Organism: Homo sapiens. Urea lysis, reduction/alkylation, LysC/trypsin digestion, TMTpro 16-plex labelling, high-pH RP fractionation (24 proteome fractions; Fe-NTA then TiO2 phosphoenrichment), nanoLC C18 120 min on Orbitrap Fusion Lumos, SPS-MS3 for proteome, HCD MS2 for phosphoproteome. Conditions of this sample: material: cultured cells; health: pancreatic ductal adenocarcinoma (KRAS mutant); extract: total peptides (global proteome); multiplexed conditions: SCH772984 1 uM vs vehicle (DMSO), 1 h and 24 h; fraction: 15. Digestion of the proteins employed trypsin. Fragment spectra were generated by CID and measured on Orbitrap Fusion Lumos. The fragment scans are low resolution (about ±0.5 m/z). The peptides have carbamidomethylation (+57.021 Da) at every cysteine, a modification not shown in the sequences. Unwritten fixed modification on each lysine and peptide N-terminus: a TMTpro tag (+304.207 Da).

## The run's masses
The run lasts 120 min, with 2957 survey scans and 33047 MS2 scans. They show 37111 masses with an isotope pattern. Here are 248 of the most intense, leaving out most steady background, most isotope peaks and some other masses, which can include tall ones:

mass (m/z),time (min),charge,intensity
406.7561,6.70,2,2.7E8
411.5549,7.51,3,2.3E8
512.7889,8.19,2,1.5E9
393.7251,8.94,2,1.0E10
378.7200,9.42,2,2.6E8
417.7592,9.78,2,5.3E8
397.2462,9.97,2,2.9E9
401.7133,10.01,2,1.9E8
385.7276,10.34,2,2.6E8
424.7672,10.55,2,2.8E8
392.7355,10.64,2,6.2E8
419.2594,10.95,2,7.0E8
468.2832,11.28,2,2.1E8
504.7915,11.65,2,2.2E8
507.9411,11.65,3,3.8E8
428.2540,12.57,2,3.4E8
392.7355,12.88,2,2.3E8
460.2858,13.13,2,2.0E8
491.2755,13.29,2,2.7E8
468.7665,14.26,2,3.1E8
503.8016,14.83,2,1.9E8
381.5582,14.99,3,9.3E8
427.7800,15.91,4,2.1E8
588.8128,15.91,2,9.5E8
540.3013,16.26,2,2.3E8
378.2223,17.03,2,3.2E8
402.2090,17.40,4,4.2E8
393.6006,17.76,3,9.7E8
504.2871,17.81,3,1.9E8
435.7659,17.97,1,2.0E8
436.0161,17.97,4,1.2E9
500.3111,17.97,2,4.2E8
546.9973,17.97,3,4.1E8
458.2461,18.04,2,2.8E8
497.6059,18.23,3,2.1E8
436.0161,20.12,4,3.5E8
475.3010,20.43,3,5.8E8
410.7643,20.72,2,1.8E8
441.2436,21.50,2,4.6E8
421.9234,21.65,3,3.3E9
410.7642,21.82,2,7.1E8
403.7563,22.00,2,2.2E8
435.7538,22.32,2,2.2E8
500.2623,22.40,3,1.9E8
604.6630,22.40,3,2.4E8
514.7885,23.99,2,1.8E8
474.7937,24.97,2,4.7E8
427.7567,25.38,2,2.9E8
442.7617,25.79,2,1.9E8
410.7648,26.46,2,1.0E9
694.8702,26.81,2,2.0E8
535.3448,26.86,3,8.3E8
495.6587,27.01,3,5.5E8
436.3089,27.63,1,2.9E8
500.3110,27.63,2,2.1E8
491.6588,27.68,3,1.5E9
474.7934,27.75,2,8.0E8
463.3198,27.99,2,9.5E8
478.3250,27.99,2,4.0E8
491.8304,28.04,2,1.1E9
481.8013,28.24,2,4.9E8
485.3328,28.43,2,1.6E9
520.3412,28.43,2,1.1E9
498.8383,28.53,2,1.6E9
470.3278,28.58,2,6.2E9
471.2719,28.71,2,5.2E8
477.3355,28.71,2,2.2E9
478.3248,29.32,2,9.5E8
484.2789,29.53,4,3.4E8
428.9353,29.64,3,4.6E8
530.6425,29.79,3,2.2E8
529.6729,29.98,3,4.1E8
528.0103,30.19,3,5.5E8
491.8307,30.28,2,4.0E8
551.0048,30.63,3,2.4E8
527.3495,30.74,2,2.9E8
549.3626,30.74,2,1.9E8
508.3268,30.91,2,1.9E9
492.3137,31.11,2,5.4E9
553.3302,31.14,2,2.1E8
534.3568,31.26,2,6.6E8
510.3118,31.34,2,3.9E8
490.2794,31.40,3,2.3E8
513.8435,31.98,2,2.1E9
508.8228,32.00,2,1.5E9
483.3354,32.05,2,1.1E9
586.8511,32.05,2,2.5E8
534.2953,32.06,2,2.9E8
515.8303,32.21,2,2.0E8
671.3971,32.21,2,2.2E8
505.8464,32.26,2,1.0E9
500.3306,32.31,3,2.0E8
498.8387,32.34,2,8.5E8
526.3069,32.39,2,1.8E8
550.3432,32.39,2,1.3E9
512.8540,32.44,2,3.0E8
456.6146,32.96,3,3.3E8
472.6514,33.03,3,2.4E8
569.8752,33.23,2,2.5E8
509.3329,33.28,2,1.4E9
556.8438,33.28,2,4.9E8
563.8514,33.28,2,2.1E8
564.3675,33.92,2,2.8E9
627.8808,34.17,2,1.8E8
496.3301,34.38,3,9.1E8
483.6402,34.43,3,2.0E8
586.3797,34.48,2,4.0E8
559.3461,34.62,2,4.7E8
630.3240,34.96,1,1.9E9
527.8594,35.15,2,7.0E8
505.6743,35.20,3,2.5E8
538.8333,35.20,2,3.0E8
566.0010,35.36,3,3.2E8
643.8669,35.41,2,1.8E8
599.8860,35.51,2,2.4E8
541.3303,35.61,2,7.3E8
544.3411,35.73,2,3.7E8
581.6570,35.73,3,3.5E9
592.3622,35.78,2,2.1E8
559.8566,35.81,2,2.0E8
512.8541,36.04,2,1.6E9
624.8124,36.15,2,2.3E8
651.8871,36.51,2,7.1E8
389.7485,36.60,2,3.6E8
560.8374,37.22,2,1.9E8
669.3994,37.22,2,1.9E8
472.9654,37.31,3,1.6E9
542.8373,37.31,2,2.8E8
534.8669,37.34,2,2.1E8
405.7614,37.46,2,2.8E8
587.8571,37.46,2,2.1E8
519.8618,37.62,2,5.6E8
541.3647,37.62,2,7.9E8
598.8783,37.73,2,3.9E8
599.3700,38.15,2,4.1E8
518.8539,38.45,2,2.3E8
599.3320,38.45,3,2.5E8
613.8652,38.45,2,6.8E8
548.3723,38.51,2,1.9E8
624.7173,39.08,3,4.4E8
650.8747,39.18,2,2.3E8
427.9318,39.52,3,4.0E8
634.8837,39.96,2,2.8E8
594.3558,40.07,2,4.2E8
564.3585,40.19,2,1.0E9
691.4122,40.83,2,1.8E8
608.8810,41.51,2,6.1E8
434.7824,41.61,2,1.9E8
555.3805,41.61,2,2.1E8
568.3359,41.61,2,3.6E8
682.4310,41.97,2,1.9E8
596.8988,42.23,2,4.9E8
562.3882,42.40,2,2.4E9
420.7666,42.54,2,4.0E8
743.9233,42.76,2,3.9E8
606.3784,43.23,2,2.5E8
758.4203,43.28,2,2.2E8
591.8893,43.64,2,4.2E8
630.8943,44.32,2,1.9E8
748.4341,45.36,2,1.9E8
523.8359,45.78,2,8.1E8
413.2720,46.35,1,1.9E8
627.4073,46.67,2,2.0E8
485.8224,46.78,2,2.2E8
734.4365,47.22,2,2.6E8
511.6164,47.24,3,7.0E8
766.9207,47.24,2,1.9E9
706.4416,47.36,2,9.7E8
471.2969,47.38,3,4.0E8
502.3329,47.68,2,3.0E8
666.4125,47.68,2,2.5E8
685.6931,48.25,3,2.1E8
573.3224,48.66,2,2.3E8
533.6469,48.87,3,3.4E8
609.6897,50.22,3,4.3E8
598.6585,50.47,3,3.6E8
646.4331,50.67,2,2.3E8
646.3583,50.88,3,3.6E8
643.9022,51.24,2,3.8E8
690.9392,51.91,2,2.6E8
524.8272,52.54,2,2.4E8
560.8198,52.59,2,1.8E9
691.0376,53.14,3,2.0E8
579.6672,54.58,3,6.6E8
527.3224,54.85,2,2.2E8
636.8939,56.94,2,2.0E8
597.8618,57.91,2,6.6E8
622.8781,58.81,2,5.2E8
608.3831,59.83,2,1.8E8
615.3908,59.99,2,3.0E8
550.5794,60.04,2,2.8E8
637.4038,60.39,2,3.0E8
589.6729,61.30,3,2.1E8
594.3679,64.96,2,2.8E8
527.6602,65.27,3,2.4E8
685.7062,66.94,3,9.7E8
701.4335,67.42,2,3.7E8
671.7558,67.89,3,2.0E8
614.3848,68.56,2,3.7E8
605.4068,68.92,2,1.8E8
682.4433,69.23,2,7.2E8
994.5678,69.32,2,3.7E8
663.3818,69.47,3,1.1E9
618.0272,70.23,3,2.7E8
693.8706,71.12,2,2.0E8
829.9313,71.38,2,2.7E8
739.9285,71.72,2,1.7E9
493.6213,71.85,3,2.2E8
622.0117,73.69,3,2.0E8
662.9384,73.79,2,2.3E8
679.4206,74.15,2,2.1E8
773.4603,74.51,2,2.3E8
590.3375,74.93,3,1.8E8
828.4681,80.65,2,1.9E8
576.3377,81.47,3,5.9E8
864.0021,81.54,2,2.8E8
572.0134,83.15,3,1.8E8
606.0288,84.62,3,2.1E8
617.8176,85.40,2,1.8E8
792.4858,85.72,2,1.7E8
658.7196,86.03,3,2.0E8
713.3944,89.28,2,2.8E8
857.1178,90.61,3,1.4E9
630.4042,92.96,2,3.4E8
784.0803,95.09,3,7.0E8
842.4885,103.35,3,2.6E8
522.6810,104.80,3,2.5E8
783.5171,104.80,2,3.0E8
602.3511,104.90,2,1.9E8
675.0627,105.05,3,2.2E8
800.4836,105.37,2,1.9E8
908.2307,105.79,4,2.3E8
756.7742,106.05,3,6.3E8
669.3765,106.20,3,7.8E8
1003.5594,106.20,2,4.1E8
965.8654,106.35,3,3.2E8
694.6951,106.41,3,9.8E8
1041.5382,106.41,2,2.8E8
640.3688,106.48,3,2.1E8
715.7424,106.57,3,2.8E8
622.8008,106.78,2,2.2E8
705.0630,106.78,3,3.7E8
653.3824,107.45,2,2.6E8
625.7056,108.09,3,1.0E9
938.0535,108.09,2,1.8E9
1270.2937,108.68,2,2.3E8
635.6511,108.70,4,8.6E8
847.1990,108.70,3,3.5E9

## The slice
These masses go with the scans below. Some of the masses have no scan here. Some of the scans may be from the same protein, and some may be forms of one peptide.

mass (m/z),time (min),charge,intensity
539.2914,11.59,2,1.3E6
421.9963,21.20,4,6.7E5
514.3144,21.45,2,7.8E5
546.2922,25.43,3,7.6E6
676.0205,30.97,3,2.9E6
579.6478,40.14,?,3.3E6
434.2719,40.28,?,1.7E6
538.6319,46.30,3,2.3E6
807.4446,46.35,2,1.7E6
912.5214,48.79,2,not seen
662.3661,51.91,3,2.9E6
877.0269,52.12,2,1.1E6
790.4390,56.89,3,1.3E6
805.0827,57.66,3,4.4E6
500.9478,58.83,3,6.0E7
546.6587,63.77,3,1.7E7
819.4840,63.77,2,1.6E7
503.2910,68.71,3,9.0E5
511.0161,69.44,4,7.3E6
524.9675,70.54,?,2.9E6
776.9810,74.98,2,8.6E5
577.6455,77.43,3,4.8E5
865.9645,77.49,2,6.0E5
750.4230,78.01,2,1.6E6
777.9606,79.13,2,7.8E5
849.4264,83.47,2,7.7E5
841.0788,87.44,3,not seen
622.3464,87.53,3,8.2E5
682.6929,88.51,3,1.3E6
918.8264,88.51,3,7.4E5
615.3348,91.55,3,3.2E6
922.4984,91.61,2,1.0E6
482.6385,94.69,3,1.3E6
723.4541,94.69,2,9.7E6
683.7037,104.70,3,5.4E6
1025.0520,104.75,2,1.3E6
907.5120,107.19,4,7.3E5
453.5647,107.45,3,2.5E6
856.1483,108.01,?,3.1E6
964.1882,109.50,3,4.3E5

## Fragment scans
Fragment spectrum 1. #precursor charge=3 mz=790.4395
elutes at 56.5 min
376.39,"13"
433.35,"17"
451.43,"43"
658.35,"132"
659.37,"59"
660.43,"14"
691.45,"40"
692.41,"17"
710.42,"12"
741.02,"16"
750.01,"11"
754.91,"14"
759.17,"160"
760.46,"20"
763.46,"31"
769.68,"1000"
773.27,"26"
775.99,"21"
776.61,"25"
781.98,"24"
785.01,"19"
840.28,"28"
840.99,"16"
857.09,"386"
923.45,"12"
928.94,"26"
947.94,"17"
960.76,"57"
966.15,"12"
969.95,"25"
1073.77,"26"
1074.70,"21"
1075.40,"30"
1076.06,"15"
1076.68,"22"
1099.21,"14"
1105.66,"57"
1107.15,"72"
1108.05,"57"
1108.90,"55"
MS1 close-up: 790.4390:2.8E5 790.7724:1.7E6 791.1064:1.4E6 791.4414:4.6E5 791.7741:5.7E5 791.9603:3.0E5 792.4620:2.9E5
Peaks accounted for:
658.35	b3
659.37	b3 M+1
691.45	y7
692.41	y7 M+1
759.17	y16²⁺
775.99	b13²⁺
Candidate sequences:
- QPQPPPPPPPAAAQPPPGAPR | good

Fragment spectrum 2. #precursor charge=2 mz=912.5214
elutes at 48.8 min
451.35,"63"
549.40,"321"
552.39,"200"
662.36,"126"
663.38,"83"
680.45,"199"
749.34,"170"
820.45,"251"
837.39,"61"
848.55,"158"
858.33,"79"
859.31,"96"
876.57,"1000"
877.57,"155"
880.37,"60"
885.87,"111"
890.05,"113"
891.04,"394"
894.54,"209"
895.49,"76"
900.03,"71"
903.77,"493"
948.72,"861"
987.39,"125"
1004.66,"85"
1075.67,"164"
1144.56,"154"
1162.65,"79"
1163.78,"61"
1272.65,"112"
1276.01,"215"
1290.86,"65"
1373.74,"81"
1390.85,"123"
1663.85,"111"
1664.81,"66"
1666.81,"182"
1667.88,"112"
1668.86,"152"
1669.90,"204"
Peaks accounted for:
451.35	y1
549.40	b2
552.39	y2
662.36	b3
680.45	y3
749.34	b4
820.45	b5
876.57	y5
877.57	y5 M+1
903.77	parent-H2O²⁺
1004.66	y6
1075.67	y7
1144.56	b8
1162.65	y8
1163.78	y8 M+1
1272.65	b9
1373.74	b10
1390.85	y10
Candidate sequences:
- EDLSAQPVQTK | firm

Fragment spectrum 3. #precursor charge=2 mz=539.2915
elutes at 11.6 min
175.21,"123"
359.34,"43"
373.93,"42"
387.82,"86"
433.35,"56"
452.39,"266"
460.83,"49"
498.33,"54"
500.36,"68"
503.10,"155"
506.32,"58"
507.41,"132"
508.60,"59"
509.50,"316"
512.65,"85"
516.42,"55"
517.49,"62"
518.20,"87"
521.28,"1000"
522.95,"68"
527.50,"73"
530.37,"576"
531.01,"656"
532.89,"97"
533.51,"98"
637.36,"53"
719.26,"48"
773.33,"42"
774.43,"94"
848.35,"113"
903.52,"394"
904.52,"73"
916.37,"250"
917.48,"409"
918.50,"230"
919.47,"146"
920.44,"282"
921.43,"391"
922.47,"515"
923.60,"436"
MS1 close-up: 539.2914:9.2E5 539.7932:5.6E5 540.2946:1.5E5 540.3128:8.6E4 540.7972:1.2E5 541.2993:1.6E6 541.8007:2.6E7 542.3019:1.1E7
Peaks accounted for:
175.21	y1
387.82	b5²⁺
433.35	b2
452.39	b6²⁺
498.33	y4
530.37	parent-H2O²⁺
637.36	b4
774.43	b5
903.52	b6
904.52	b6 M+1
Candidate sequences:
- GAFGHER | good

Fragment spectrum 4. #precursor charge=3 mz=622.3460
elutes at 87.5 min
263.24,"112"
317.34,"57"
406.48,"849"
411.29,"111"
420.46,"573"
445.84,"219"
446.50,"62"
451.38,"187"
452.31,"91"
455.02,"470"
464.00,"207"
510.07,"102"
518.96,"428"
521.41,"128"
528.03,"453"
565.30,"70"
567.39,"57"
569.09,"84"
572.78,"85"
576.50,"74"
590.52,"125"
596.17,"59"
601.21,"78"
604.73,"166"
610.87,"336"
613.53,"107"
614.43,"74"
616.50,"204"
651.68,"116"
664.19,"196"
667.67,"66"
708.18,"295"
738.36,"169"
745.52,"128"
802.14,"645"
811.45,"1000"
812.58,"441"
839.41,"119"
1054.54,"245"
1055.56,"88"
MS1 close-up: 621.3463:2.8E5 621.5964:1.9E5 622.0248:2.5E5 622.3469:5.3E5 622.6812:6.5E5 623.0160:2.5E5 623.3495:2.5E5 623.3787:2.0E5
Peaks accounted for:
406.48	y7²⁺
464.00	y8²⁺
518.96	b6-H2O²⁺ or y9-H2O²⁺
528.03	b6²⁺ or y9²⁺
601.21	y10²⁺
610.87	b8-H2O²⁺
616.50	parent-H2O³⁺
664.19	b3
802.14	b11²⁺
811.45	y7 or b4
1054.54	b6 or y9
Candidate sequences:
- LVFFQDAIEHVSR | tentative

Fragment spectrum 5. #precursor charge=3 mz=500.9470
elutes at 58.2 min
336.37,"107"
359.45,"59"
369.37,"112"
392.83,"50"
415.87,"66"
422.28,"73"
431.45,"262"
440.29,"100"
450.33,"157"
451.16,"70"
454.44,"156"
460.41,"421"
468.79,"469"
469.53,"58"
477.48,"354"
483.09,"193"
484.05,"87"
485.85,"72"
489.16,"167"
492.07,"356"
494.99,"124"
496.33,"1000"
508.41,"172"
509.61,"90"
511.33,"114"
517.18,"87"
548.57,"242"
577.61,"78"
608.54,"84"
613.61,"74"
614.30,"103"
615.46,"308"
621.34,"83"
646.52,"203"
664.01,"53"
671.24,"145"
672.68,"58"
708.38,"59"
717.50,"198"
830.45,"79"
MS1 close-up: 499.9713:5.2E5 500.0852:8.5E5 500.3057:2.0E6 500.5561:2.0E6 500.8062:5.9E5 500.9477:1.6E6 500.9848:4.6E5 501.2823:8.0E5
Peaks accounted for:
336.37	y6²⁺
369.37	y3
392.83	y7²⁺
415.87	b5²⁺
422.28	y4-H2O
440.29	y4
494.99	parent-H2O³⁺
511.33	y5
646.52	b3
664.01	b10²⁺
671.24	y6
717.50	b4
830.45	b5
Candidate sequences:
- LVEALCAAGHR | firm

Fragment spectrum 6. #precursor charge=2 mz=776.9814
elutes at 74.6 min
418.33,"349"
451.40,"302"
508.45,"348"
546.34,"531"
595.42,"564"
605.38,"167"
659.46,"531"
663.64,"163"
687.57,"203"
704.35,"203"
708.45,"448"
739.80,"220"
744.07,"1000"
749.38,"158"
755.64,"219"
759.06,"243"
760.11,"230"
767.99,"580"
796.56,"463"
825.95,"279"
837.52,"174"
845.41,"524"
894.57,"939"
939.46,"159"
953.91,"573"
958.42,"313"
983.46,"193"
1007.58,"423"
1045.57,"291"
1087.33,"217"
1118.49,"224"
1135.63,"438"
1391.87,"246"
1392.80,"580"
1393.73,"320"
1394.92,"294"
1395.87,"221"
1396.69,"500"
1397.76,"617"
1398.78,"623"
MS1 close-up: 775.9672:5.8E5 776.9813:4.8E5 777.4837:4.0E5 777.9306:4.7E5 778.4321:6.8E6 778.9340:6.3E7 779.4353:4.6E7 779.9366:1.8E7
Peaks accounted for:
418.33	b1
451.40	y1
508.45	y2
546.34	b2
595.42	y3
659.46	b3
708.45	y4
767.99	parent-H2O²⁺
837.52	y5
845.41	b5
894.57	y6
1007.58	y7
1045.57	b7
1135.63	y8
Candidate sequences:
- LQIGELSGK | firm

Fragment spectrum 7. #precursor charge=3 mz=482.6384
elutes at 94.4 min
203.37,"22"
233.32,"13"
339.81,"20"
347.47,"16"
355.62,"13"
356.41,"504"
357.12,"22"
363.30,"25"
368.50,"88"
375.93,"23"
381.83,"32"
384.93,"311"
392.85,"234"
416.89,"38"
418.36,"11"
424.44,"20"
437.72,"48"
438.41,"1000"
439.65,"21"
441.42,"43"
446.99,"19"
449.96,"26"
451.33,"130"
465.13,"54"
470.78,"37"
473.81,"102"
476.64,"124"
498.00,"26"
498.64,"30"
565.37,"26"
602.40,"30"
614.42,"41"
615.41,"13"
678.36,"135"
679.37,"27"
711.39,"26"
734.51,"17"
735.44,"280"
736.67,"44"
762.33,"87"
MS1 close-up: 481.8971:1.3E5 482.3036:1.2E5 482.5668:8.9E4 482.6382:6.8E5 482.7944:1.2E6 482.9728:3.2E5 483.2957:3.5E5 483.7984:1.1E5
Peaks accounted for:
356.41	y3²⁺
368.50	b4²⁺
384.93	y4²⁺
416.89	b5²⁺
441.42	y5²⁺
451.33	y1
476.64	parent-H2O³⁺
565.37	b2
614.42	y2
615.41	y2 M+1
678.36	b3
679.37	b3 M+1
711.39	y3
735.44	b4
Candidate sequences:
- LFLGPYK | firm

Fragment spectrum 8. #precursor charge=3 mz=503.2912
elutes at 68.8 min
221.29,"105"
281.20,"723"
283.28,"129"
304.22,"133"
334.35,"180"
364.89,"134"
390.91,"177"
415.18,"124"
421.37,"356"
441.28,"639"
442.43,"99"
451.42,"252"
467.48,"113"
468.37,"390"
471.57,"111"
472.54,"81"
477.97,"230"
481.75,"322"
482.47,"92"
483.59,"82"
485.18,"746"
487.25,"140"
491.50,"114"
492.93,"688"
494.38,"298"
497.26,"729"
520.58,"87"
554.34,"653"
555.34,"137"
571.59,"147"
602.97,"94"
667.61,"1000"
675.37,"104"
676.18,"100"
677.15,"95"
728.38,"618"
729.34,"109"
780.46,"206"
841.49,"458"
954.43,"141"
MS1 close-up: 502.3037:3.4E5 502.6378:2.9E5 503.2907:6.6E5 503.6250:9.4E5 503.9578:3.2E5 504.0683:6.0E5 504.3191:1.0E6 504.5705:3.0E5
Peaks accounted for:
221.29	y3²⁺
304.22	y2
334.35	y5²⁺
364.89	b3²⁺
390.91	y6²⁺
421.37	b4²⁺
441.28	y3
442.43	y3 M+1
468.37	b1
477.97	b5²⁺
497.26	parent-H2O³⁺
554.34	y4
555.34	y4 M+1
602.97	b7²⁺
667.61	b8²⁺ or y5
728.38	b3
729.34	b3 M+1
780.46	y6
841.49	b4
954.43	b5
Candidate sequences:
- YPYLLLHER | firm

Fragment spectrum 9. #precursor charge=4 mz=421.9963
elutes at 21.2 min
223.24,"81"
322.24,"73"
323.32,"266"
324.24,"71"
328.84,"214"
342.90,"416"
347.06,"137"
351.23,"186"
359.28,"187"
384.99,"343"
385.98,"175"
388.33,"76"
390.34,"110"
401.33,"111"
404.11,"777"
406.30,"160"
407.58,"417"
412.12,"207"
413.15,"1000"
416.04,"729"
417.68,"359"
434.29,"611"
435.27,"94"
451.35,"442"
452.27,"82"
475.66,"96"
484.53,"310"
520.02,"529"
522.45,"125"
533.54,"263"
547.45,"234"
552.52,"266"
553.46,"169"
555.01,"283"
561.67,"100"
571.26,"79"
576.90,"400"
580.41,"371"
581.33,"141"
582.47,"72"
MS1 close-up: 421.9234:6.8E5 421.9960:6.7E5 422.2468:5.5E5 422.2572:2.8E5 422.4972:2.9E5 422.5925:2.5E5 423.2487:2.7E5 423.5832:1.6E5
Peaks accounted for:
384.99	y7³⁺
406.30	a1
417.68	parent-H2O⁴⁺
434.29	b1
435.27	b1 M+1
451.35	y1
452.27	y1 M+1
484.53	y5²⁺
520.02	y6²⁺
533.54	b2
547.45	y2-NH3
561.67	b7²⁺
576.90	y7²⁺
Candidate sequences:
- EVNAEHHIK | good

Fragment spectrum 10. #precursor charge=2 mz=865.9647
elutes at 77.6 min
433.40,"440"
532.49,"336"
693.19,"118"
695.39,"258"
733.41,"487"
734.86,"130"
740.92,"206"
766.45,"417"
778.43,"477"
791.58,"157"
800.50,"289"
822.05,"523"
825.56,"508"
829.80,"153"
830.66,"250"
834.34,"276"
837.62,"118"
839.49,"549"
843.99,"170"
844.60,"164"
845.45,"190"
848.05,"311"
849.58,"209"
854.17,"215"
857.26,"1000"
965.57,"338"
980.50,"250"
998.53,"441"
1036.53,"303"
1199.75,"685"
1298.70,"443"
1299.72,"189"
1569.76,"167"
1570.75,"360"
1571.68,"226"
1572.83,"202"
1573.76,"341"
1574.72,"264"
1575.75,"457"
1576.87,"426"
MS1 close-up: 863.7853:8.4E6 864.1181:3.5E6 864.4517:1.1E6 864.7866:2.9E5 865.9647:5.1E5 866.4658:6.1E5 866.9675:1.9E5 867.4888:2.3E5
Peaks accounted for:
433.40	b1
532.49	b2
695.39	b3
733.41	y6
766.45	b4
839.49	a5
849.58	b5-H2O
857.26	parent-H2O²⁺
965.57	y8
980.50	b6-H2O
998.53	b6
1036.53	y9
1199.75	y10
1298.70	y11
1299.72	y11 M+1
Candidate sequences:
- QVYATMPINSFR | good

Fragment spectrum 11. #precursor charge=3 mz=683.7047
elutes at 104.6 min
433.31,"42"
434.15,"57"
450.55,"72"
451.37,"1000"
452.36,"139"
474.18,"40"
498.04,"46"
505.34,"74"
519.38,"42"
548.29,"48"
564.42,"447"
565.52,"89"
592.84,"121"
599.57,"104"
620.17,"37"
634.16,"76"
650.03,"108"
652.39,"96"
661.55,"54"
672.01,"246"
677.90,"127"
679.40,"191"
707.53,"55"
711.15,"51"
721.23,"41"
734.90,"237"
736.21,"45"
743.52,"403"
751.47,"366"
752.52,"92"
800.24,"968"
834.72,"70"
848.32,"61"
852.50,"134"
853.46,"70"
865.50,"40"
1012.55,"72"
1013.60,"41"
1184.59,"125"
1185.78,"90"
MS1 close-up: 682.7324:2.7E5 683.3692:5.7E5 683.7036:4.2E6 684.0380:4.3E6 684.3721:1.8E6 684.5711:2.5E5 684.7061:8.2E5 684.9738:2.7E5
Peaks accounted for:
451.37	y1
452.36	y1 M+1
505.34	b2
519.38	y6²⁺
564.42	y2
565.52	y2 M+1
592.84	b8²⁺
599.57	y7²⁺
650.03	y8²⁺
652.39	b3
677.90	parent-H2O³⁺
679.40	y3
743.52	b10²⁺
751.47	b4
752.52	b4 M+1
800.24	b11²⁺
852.50	b5
853.46	b5 M+1
865.50	y4
1012.55	b6
1013.60	b6 M+1
1184.59	b8
1185.78	b8 M+1
Candidate sequences:
- SIFVTCGDWDLK | firm

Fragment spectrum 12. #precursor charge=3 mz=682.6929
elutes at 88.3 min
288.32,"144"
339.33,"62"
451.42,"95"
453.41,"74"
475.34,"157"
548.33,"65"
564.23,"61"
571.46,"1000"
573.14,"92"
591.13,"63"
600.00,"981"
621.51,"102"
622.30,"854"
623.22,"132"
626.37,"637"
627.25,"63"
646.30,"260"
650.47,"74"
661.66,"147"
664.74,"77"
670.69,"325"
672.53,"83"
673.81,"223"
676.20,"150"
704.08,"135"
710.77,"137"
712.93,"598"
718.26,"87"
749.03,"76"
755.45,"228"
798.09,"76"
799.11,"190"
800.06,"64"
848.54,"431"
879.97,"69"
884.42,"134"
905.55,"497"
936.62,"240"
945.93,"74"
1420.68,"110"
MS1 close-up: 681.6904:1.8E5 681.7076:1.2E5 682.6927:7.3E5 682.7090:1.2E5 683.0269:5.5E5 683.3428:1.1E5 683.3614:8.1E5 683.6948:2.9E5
Peaks accounted for:
288.32	y2
453.41	b6²⁺
475.34	b2
571.46	y9²⁺
600.00	y10²⁺
622.30	b3
623.22	b3 M+1
626.37	y5
627.25	y5 M+1
646.30	b9²⁺
664.74	y11²⁺
704.08	y12-H2O²⁺
710.77	b10²⁺
712.93	y12²⁺
755.45	y6
848.54	b5
879.97	b13²⁺
884.42	y7
905.55	b6
936.62	b14²⁺
1420.68	b10
Candidate sequences:
- AVFPEGPCEEPLQLR | firm

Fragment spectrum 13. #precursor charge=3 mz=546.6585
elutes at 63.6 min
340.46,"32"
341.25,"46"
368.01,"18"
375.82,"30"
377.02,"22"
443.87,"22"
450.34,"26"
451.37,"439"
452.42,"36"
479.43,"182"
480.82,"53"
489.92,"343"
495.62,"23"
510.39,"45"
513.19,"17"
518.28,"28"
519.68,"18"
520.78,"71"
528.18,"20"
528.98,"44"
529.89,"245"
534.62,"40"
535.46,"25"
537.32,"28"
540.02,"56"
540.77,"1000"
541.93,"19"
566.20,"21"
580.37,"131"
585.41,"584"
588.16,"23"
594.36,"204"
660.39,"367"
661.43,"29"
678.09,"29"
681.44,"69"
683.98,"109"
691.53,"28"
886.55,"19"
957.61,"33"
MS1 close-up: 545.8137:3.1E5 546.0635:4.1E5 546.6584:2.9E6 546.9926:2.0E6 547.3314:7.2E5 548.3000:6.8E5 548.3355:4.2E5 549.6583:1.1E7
Peaks accounted for:
341.25	y3²⁺
443.87	b5²⁺
451.37	y1
452.42	y1 M+1
479.43	b6²⁺
480.82	y6-H2O²⁺
489.92	y6²⁺
520.78	b7-H2O²⁺
529.89	b7²⁺
540.77	parent-H2O³⁺
580.37	y2
585.41	b8-H2O²⁺
660.39	b3
661.43	b3 M+1
681.44	y3
886.55	b5
957.61	b6
Candidate sequences:
- ELIPEATEK | firm

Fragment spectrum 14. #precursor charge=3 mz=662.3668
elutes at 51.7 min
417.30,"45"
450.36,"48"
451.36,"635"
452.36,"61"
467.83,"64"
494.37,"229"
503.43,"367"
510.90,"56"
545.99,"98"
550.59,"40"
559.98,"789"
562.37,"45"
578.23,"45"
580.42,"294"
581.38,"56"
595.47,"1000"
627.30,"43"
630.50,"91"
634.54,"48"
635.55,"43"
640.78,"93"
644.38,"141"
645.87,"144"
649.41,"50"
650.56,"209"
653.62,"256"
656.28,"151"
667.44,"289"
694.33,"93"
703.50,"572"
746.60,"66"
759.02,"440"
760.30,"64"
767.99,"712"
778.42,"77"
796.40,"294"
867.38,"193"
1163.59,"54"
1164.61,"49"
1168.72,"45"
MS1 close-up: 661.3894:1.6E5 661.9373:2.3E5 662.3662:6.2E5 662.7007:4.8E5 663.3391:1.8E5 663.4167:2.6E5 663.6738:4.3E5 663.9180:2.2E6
Peaks accounted for:
417.30	b4²⁺
451.36	y1
452.36	y1 M+1
467.83	b5²⁺
494.37	b6-H2O²⁺
503.43	b6²⁺
559.98	b7²⁺
562.37	y2-H2O
580.42	y2
581.38	y2 M+1
595.47	b8²⁺
649.41	y3-H2O
667.44	y3
694.33	b10-H2O²⁺
703.50	b10²⁺
759.02	b11-H2O²⁺
767.99	b11²⁺
778.42	y4-H2O
796.40	y4
867.38	y5
Candidate sequences:
- VHYETALAESEK | firm

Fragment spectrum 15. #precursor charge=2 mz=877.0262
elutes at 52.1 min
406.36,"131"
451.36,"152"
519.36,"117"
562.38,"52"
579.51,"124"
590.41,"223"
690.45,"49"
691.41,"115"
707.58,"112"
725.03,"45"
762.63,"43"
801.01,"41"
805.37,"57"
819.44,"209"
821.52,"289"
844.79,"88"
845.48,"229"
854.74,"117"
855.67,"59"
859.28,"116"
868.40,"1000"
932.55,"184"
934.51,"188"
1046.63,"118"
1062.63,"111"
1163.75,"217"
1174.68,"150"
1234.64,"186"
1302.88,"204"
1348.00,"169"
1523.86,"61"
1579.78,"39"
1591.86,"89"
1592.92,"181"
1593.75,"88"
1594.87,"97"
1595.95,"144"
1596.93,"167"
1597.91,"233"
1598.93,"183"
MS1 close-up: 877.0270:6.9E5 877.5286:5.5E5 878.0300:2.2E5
Peaks accounted for:
406.36	b1
451.36	y1
519.36	b2
579.51	y2
590.41	b3
690.45	y3-NH3
691.41	b4
707.58	y3
819.44	b5
821.52	y4
868.40	parent-H2O²⁺
932.55	b6
934.51	y5
1046.63	b7
1062.63	y6
1163.75	y7
1174.68	b8
1234.64	y8
1302.88	b9
1348.00	y9
Candidate sequences:
- TLATQLNQQK | firm

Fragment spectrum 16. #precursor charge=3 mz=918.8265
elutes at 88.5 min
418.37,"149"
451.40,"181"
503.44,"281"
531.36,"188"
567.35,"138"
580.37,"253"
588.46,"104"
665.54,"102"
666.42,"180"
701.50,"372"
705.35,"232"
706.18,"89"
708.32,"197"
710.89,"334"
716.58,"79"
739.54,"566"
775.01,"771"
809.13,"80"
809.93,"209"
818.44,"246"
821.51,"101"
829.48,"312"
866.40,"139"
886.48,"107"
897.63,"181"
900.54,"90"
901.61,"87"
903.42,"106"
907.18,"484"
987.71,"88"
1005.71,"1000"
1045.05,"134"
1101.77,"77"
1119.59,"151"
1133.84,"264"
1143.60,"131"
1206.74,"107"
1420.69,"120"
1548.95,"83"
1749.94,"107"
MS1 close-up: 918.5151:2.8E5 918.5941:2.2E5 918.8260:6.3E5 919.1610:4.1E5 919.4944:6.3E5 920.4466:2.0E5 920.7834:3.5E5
Peaks accounted for:
418.37	b1
451.40	y1
503.44	y6²⁺
567.35	b8²⁺
580.37	y2
666.42	b10-H2O²⁺
705.35	b4
706.18	b4 M+1
708.32	y3
710.89	b11²⁺
739.54	b12²⁺
775.01	b13²⁺
809.13	b14-H2O²⁺
818.44	b5 or b14²⁺
821.51	y4
866.40	b15-H2O²⁺
987.71	y6-H2O
1005.71	y6
1101.77	y7-H2O
1119.59	y7
1133.84	b8
1143.60	b20-H2O²⁺
1206.74	y8
1420.69	b11
1548.95	b13
1749.94	b15
Candidate sequences:
- IEASLSEVSEAGASNPSLQEK | firm

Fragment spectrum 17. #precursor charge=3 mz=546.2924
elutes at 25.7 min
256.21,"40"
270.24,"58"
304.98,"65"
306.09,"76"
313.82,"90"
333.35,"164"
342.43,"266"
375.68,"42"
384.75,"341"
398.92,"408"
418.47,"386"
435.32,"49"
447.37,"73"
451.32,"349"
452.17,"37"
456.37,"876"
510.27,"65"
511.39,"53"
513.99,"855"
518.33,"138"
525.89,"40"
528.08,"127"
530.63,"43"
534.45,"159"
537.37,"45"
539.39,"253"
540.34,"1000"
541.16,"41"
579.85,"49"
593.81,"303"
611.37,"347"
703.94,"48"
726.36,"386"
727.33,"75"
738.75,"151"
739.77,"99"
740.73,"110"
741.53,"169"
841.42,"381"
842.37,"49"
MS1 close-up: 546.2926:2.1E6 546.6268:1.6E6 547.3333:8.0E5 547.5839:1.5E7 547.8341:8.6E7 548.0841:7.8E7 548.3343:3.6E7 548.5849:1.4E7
Peaks accounted for:
270.24	b2²⁺
313.82	b3²⁺
333.35	b4-H2O²⁺
342.43	b4²⁺
398.92	b5²⁺
447.37	b6-H2O²⁺
451.32	y1
452.17	y1 M+1
456.37	b6²⁺
513.99	b7²⁺
539.39	b2
540.34	parent-H2O³⁺
593.81	b8²⁺
611.37	y2
726.36	y3
727.33	y3 M+1
841.42	y4
842.37	y4 M+1
Candidate sequences:
- PHSGIDDCK | firm

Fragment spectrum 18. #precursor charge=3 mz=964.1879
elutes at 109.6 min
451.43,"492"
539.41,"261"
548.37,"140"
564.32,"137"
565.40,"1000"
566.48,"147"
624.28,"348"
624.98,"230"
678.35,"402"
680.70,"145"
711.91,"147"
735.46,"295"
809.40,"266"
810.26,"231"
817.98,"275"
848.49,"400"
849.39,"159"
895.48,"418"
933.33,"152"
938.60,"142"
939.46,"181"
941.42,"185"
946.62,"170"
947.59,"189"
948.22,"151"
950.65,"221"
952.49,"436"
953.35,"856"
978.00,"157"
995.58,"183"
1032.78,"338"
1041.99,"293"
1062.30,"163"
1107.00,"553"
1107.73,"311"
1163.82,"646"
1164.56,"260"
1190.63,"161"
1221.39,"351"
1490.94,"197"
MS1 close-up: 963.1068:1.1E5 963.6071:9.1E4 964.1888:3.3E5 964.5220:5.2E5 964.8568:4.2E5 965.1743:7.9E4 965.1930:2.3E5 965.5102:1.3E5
Peaks accounted for:
451.43	y1
539.41	b2
548.37	y2-NH3
565.40	y2
566.48	y2 M+1
678.35	y3
735.46	b4
809.40	y4
848.49	b5
849.39	b5 M+1
938.60	y5
1032.78	b16-H2O²⁺
1041.99	b16²⁺
1107.00	b17²⁺
1163.82	b18²⁺
1190.63	b8
Candidate sequences:
- SFPVLLTQGLESNDFEMLNK | firm

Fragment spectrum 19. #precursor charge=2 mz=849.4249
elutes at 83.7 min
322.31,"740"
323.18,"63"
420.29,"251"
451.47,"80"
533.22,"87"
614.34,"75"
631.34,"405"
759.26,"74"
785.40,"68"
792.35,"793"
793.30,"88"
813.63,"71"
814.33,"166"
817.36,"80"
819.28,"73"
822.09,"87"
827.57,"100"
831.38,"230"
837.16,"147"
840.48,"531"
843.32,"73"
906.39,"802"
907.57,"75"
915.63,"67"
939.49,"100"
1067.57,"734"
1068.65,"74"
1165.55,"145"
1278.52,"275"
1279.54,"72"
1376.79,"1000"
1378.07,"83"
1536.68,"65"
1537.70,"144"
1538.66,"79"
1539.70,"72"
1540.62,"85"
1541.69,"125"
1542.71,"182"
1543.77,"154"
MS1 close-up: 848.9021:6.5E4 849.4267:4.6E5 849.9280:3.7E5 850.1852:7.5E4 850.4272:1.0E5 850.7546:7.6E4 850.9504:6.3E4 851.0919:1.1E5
Peaks accounted for:
322.31	y2
420.29	b1
533.22	b2
614.34	y5-NH3
631.34	y5
759.26	y6
792.35	b5
793.30	b5 M+1
840.48	parent-H2O²⁺
906.39	y7
907.57	y7 M+1
939.49	b6
1067.57	b7
1068.65	b7 M+1
1165.55	y10
1278.52	y11
1279.54	y11 M+1
1376.79	b10
Candidate sequences:
- DLGSDFQPPDFR | firm

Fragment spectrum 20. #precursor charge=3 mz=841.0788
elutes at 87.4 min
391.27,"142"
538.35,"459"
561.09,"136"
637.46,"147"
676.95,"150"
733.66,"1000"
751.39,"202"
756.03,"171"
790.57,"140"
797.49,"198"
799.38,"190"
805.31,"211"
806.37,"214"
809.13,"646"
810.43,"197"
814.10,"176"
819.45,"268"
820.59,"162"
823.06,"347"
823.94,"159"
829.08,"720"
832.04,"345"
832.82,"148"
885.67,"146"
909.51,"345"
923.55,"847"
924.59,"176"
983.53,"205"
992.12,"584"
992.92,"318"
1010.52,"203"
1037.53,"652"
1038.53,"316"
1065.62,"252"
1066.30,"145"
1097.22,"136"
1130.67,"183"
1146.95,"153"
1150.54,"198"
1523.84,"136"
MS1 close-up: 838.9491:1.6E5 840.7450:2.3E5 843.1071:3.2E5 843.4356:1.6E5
Peaks accounted for:
391.27	y3
538.35	y4
637.46	y5
676.95	b11-H2O²⁺
733.66	b12-H2O²⁺
751.39	y6
756.03	y15²⁺
790.57	y16-H2O²⁺
797.49	b14-H2O²⁺
799.38	y16²⁺
806.37	b14²⁺
810.43	b5
885.67	b16²⁺
909.51	y8
923.55	b6
924.59	b6 M+1
992.12	b18²⁺
1010.52	b7
1037.53	y10
1038.53	y10 M+1
1065.62	b19²⁺
1150.54	y11
Candidate sequences:
- MEGSTISSN(deam)GTLGAASNVFESR with an M+1 precursor | good

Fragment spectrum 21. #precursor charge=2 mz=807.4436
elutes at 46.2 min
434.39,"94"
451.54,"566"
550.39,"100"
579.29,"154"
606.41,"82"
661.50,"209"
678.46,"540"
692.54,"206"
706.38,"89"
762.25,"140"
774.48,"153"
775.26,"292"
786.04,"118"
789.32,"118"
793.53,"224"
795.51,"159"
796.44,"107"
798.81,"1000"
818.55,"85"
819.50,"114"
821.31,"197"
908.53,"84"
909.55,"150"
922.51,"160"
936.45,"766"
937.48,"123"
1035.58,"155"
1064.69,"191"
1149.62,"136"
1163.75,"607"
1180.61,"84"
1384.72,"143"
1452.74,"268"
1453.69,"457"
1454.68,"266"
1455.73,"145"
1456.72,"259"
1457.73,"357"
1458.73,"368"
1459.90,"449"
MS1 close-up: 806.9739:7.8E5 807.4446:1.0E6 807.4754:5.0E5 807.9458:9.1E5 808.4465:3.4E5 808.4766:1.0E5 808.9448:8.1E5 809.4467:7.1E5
Peaks accounted for:
434.39	y1-NH3
550.39	y2
579.29	b2
661.50	y3-NH3
678.46	y3
692.54	b3
793.53	y4
798.81	parent-H2O²⁺
821.31	b4
922.51	y5
936.45	b5
937.48	b5 M+1
1035.58	y6
1149.62	y7
1163.75	b7
Candidate sequences:
- CNLEDQVK | firm

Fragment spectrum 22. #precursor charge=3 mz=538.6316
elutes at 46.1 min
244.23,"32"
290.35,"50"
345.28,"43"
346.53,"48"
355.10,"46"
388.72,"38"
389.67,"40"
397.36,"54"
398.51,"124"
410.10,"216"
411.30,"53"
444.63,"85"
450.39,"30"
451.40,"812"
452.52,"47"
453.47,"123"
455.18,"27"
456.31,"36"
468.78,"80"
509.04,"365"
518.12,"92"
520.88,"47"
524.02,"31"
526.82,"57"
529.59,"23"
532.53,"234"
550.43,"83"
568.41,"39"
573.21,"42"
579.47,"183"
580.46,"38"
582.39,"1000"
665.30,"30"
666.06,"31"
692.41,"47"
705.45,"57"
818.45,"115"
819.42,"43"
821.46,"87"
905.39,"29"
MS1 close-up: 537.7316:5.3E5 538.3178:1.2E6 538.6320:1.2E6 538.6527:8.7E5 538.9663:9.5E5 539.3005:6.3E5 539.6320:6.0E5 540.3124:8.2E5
The same neutral mass as scan 21, in a different charge state and at about the same time. Recurring here: scan 21's b2, b3, b4 and y2.
Peaks accounted for:
397.36	y4²⁺
451.40	y1
452.52	y1 M+1
468.78	b5²⁺
518.12	y6²⁺
550.43	y2
579.47	b2
580.46	b2 M+1
582.39	b7²⁺
692.41	b3
821.46	b4
Candidate sequences:
- CNLEDQVK | firm

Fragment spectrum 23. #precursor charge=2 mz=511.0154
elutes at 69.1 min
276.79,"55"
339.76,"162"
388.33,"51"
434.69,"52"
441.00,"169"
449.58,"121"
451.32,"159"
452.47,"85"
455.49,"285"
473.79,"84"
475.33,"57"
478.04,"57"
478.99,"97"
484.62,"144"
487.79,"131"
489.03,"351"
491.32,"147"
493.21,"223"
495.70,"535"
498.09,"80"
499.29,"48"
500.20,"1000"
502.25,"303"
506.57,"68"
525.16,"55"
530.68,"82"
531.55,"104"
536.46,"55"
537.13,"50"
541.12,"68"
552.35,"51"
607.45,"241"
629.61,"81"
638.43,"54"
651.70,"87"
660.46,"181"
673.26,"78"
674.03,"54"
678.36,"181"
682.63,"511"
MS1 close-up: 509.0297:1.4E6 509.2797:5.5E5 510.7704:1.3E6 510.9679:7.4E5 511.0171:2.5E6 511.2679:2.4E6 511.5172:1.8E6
Peaks accounted for: none
Candidate sequences: unassigned

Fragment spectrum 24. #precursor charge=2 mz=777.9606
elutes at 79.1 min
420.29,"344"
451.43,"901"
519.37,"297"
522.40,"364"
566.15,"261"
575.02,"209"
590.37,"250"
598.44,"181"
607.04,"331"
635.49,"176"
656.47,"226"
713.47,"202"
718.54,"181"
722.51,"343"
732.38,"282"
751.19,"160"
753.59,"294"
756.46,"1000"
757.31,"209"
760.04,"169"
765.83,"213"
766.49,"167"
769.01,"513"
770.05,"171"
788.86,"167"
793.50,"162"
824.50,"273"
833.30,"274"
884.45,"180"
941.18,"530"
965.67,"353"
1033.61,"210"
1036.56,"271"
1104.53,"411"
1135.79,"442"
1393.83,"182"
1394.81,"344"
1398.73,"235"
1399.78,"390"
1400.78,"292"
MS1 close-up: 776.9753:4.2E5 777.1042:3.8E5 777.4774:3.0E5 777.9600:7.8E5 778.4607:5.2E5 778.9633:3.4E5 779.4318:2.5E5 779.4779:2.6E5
Peaks accounted for:
420.29	b1
451.43	y1
519.37	b2
522.40	y2
590.37	b3
635.49	y3
722.51	y4
769.01	parent-H2O²⁺
833.30	b5
965.67	y6
1033.61	b7
1036.56	y7
1104.53	b8
1135.79	y8
Candidate sequences:
- DVAGWSLAK | firm

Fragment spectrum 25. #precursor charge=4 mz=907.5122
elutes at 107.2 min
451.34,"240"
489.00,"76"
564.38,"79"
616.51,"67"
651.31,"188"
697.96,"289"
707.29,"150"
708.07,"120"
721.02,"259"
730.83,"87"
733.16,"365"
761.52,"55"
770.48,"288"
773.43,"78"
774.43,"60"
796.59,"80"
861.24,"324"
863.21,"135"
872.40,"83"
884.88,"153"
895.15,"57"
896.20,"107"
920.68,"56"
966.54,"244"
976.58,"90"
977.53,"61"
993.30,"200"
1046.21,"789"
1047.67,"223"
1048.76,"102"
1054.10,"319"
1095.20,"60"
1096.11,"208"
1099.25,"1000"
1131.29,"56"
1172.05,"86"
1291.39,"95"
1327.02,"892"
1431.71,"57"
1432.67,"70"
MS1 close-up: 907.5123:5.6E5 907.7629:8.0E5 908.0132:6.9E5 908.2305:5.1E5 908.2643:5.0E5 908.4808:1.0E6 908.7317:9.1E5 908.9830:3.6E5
Peaks accounted for:
451.34	y1
489.00	y6²⁺
564.38	y2
651.31	y3
733.16	y17³⁺
861.24	y21³⁺
863.21	y13²⁺
920.68	y14²⁺
976.58	y6
977.53	y6 M+1
1099.25	y17²⁺
1172.05	b19²⁺
1291.39	y21²⁺
Candidate sequences:
- LVQNGTEPSSLPFLDPN(deam)ARPLVPEVSIK | tentative
- LVQN(deam)GTEPSSLPFLDPNARPLVPEVSIK | speculative
Positional isomers that this scan does not fully resolve.

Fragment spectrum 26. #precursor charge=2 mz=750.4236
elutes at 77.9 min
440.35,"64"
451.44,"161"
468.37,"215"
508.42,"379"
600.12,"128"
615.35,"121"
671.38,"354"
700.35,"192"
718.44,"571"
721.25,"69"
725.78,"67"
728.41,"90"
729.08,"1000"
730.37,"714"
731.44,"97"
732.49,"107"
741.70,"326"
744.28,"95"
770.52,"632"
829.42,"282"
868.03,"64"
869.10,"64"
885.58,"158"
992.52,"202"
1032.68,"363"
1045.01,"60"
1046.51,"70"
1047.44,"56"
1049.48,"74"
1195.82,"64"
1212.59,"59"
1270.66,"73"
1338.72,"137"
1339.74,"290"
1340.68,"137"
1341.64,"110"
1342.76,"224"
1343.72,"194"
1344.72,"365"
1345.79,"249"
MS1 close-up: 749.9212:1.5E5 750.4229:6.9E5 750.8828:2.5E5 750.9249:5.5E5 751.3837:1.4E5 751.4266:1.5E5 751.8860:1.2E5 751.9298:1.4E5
Peaks accounted for:
440.35	a1
451.44	y1
468.37	b1
508.42	y2
615.35	b2
671.38	y3
730.37	b3
731.44	b3 M+1
741.70	parent-H2O²⁺
770.52	y4
829.42	b4
885.58	y5
992.52	b5
1032.68	y6
1049.48	b6
Candidate sequences:
- YFDVYGK | firm

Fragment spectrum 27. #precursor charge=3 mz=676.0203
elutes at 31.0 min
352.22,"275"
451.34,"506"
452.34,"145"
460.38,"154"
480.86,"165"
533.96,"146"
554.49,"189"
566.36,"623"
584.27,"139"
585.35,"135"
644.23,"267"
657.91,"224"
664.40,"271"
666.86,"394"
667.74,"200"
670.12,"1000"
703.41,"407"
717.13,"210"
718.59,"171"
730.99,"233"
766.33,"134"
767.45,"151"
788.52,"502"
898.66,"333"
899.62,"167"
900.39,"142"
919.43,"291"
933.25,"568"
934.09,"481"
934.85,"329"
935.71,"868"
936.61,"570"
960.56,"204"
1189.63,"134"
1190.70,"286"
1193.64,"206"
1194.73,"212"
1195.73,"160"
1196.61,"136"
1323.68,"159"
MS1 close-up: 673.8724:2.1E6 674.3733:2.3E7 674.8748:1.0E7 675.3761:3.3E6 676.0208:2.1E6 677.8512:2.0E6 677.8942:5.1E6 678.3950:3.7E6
Peaks accounted for:
352.22	y3²⁺
451.34	y1
452.34	y1 M+1
460.38	y5²⁺
480.86	b6²⁺
533.96	y6²⁺
554.49	b7²⁺
566.36	y2
670.12	parent-H2O³⁺
703.41	y3
730.99	b10²⁺
788.52	b11²⁺
919.43	y5
960.56	b6
1194.73	y7 or b8
1323.68	b9
Candidate sequences:
- PTSQNQFSEHDK | firm

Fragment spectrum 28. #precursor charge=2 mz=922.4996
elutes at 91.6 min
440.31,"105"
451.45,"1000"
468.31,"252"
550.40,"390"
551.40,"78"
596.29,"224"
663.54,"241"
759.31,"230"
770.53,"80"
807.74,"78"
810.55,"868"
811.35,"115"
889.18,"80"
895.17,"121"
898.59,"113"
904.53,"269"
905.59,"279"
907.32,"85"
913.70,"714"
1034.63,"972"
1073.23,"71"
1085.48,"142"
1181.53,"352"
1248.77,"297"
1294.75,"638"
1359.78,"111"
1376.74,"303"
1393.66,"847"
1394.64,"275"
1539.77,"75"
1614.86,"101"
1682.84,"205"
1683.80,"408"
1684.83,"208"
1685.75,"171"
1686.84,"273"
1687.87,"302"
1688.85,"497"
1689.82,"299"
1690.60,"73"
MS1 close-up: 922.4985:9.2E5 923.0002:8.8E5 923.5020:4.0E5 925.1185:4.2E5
Peaks accounted for:
440.31	a1
451.45	y1
468.31	b1
550.40	y2
551.40	y2 M+1
596.29	b2
663.54	y3
759.31	b3
810.55	y4
811.35	y4 M+1
913.70	parent-H2O²⁺
1034.63	b5
1085.48	y6
1181.53	b6
1248.77	y7
1294.75	b7
1359.78	y8-NH3
1376.74	y8
1393.66	b8
1394.64	b8 M+1
Candidate sequences:
- YQYCDFLVK | firm

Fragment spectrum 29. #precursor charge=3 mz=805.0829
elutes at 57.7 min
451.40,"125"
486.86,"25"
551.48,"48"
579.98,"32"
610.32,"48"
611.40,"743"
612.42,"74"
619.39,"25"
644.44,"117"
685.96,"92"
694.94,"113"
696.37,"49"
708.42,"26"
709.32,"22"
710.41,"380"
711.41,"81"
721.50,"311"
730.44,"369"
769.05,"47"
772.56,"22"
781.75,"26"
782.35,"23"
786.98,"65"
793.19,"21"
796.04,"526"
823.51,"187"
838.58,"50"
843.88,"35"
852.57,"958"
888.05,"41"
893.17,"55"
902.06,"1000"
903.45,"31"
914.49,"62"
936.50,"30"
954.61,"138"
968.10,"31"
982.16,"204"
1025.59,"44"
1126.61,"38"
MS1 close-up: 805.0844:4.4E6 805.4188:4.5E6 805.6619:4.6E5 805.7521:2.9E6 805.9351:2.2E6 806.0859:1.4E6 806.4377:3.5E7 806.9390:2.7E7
Peaks accounted for:
451.40	y1
486.86	b6²⁺
551.48	b7²⁺
579.98	b8²⁺
611.40	y2
612.42	y2 M+1
619.39	y8-H2O²⁺
644.44	b9²⁺
685.96	b10-H2O²⁺
694.94	b10²⁺
710.41	y3
711.41	y3 M+1
721.50	y10²⁺
730.44	b11²⁺
786.98	b12-H2O²⁺
796.04	b12²⁺
823.51	y4
852.57	b13²⁺
902.06	b14²⁺
903.45	y13²⁺
954.61	y5
968.10	y14²⁺
982.16	b15²⁺
1025.59	y6
1126.61	y7
Candidate sequences:
- SSEHINEGETAMLVCK | firm

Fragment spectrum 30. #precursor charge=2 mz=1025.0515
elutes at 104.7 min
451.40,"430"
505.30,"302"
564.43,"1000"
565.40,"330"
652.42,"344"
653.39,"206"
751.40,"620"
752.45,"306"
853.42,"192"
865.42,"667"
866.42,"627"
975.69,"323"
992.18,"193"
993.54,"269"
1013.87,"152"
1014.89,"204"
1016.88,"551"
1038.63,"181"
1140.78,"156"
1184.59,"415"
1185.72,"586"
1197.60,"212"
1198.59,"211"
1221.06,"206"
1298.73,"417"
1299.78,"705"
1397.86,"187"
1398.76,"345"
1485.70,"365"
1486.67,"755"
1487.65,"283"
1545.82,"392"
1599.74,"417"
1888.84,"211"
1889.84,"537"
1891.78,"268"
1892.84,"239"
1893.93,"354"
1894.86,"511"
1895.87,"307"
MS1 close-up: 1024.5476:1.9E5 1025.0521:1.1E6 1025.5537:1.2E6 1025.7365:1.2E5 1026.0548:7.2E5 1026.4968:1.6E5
The same neutral mass as scan 11, in a different charge state and at about the same time. Shared peaks include that scan's b2, b3, b4, b8, y1, y2 and y4.
Peaks accounted for:
451.40	y1
505.30	b2
564.43	y2
565.40	y2 M+1
652.42	b3
751.40	b4
752.45	b4 M+1
865.42	y4
1016.88	parent-NH3²⁺
1184.59	b8
1197.60	y7
1298.73	y8
1397.86	y9
1485.70	b10
Candidate sequences:
- SIFVTCGDWDLK | firm

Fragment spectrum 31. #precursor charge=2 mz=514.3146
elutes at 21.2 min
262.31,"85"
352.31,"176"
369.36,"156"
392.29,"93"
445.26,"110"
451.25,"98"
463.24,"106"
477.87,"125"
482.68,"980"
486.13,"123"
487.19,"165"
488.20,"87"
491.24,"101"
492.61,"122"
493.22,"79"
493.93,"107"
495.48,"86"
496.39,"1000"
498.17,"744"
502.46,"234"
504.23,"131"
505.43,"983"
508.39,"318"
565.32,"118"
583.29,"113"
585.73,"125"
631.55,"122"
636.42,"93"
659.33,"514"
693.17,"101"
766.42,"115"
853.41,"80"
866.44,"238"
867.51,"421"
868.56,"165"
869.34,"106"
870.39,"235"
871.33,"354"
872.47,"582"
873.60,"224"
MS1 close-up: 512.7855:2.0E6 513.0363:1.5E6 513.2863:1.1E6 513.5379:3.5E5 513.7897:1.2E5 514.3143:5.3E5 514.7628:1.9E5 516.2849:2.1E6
Peaks accounted for:
369.36	y3
392.29	b1
445.26	b2-H2O
451.25	y4-NH3
463.24	b2
505.43	parent-H2O²⁺
565.32	y5
636.42	y6
659.33	b4
853.41	b6
Candidate sequences:
- SAPVPPR | good

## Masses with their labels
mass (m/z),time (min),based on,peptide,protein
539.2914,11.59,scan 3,GAFGHER,DTYMK
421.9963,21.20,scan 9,EVNAEHHIK,MIA3
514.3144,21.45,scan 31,SAPVPPR,MACF1
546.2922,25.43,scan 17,PHSGIDDCK,ERI3
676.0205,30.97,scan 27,PTSQNQFSEHDK,TJP1
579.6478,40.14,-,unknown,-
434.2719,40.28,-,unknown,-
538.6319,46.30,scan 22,CNLEDQVK,MIA3
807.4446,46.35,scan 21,CNLEDQVK,MIA3
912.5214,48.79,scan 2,EDLSAQPVQTK,TJP1
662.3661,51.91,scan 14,VHYETALAESEK,DST
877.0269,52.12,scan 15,TLATQLNQQK,DST
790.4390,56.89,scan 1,QPQPPPPPPPAAAQPPPGAPR,STRIP1
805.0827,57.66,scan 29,SSEHINEGETAMLVCK,BSG
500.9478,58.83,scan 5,LVEALCAAGHR,DTYMK
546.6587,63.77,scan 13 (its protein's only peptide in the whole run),ELIPEATEK,CES1 (rests on one peptide)
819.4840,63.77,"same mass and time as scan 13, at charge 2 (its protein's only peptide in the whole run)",ELIPEATEK,CES1 (rests on one peptide)
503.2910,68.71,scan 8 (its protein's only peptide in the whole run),YPYLLLHER,SETX (rests on one peptide)
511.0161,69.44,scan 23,unknown,-
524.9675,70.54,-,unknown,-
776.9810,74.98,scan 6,LQIGELSGK,MTCL2
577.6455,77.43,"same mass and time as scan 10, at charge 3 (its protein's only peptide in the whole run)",QVYATMPINSFR,ZNF148 (rests on one peptide)
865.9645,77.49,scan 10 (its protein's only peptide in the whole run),QVYATMPINSFR,ZNF148 (rests on one peptide)
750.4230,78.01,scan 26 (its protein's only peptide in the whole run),YFDVYGK,GLCE (rests on one peptide)
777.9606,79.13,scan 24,DVAGWSLAK,MTCL2
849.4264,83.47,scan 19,DLGSDFQPPDFR,MTCL2
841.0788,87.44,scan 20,MEGSTISSN(deam)GTLGAASNVFESR with an M+1 precursor,MACF1
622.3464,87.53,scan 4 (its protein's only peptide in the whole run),LVFFQDAIEHVSR (only a guess),"DNAH6, if the peptide is right (rests on one peptide)"
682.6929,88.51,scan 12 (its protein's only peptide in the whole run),AVFPEGPCEEPLQLR,ARAP1 (rests on one peptide)
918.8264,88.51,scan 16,IEASLSEVSEAGASNPSLQEK,MACF1
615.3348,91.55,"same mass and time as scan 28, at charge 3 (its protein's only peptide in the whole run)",YQYCDFLVK,MED20 (rests on one peptide)
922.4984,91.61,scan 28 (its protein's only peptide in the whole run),YQYCDFLVK,MED20 (rests on one peptide)
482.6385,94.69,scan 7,LFLGPYK,OGA
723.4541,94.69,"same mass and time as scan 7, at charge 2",LFLGPYK,OGA
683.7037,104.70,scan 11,SIFVTCGDWDLK,ERI3
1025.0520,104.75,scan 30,SIFVTCGDWDLK,ERI3
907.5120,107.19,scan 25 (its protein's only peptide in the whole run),LVQNGTEPSSLPFLDPN(deam)ARPLVPEVSIK (uncertain),"CAD, if the peptide is right (rests on one peptide)"
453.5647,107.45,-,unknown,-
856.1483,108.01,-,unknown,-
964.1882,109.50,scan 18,SFPVLLTQGLESNDFEMLNK,WDR43

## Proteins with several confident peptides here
- Scans 2 and 27: 2 peptides of Tight junction protein 1 (TJP1, Q07157). These scans cover residues 619-629 and 1310-1321 of its 1748 residues.
- Scans 3 and 5: 2 peptides of Thymidylate kinase (DTYMK, P23919). These scans cover residues 26-36 and 144-150 of its 212 residues.
- Scans 6, 19 and 24: 3 peptides of Microtubule cross-linking factor 2 (MTCL2, O94964). These scans cover residues 41-49, 578-586 and 766-777 of its 1661 residues.
- Scans 9, 21 and 22: 2 peptides of Transport and Golgi organization protein 1 homolog (MIA3, Q5JRA6). These scans cover residues 457-465 and 1486-1493 of its 1907 residues.
- Scans 11, 17 and 30: 2 peptides of ERI1 exoribonuclease 3 (ERI3, O43414). These scans cover residues 240-251 and 306-314 of its 337 residues.
- Scans 14 and 15: 2 peptides of Dystonin (DST, Q03001). These scans cover residues 1326-1335 and 3902-3913 of its 7570 residues.
- Scans 16, 20 and 31: 3 peptides of Microtubule-actin cross-linking factor 1, isoforms 6/7 (MACF1, O94854). These scans cover residues 65-86, 111-117 and 148-168 of its 3515 residues.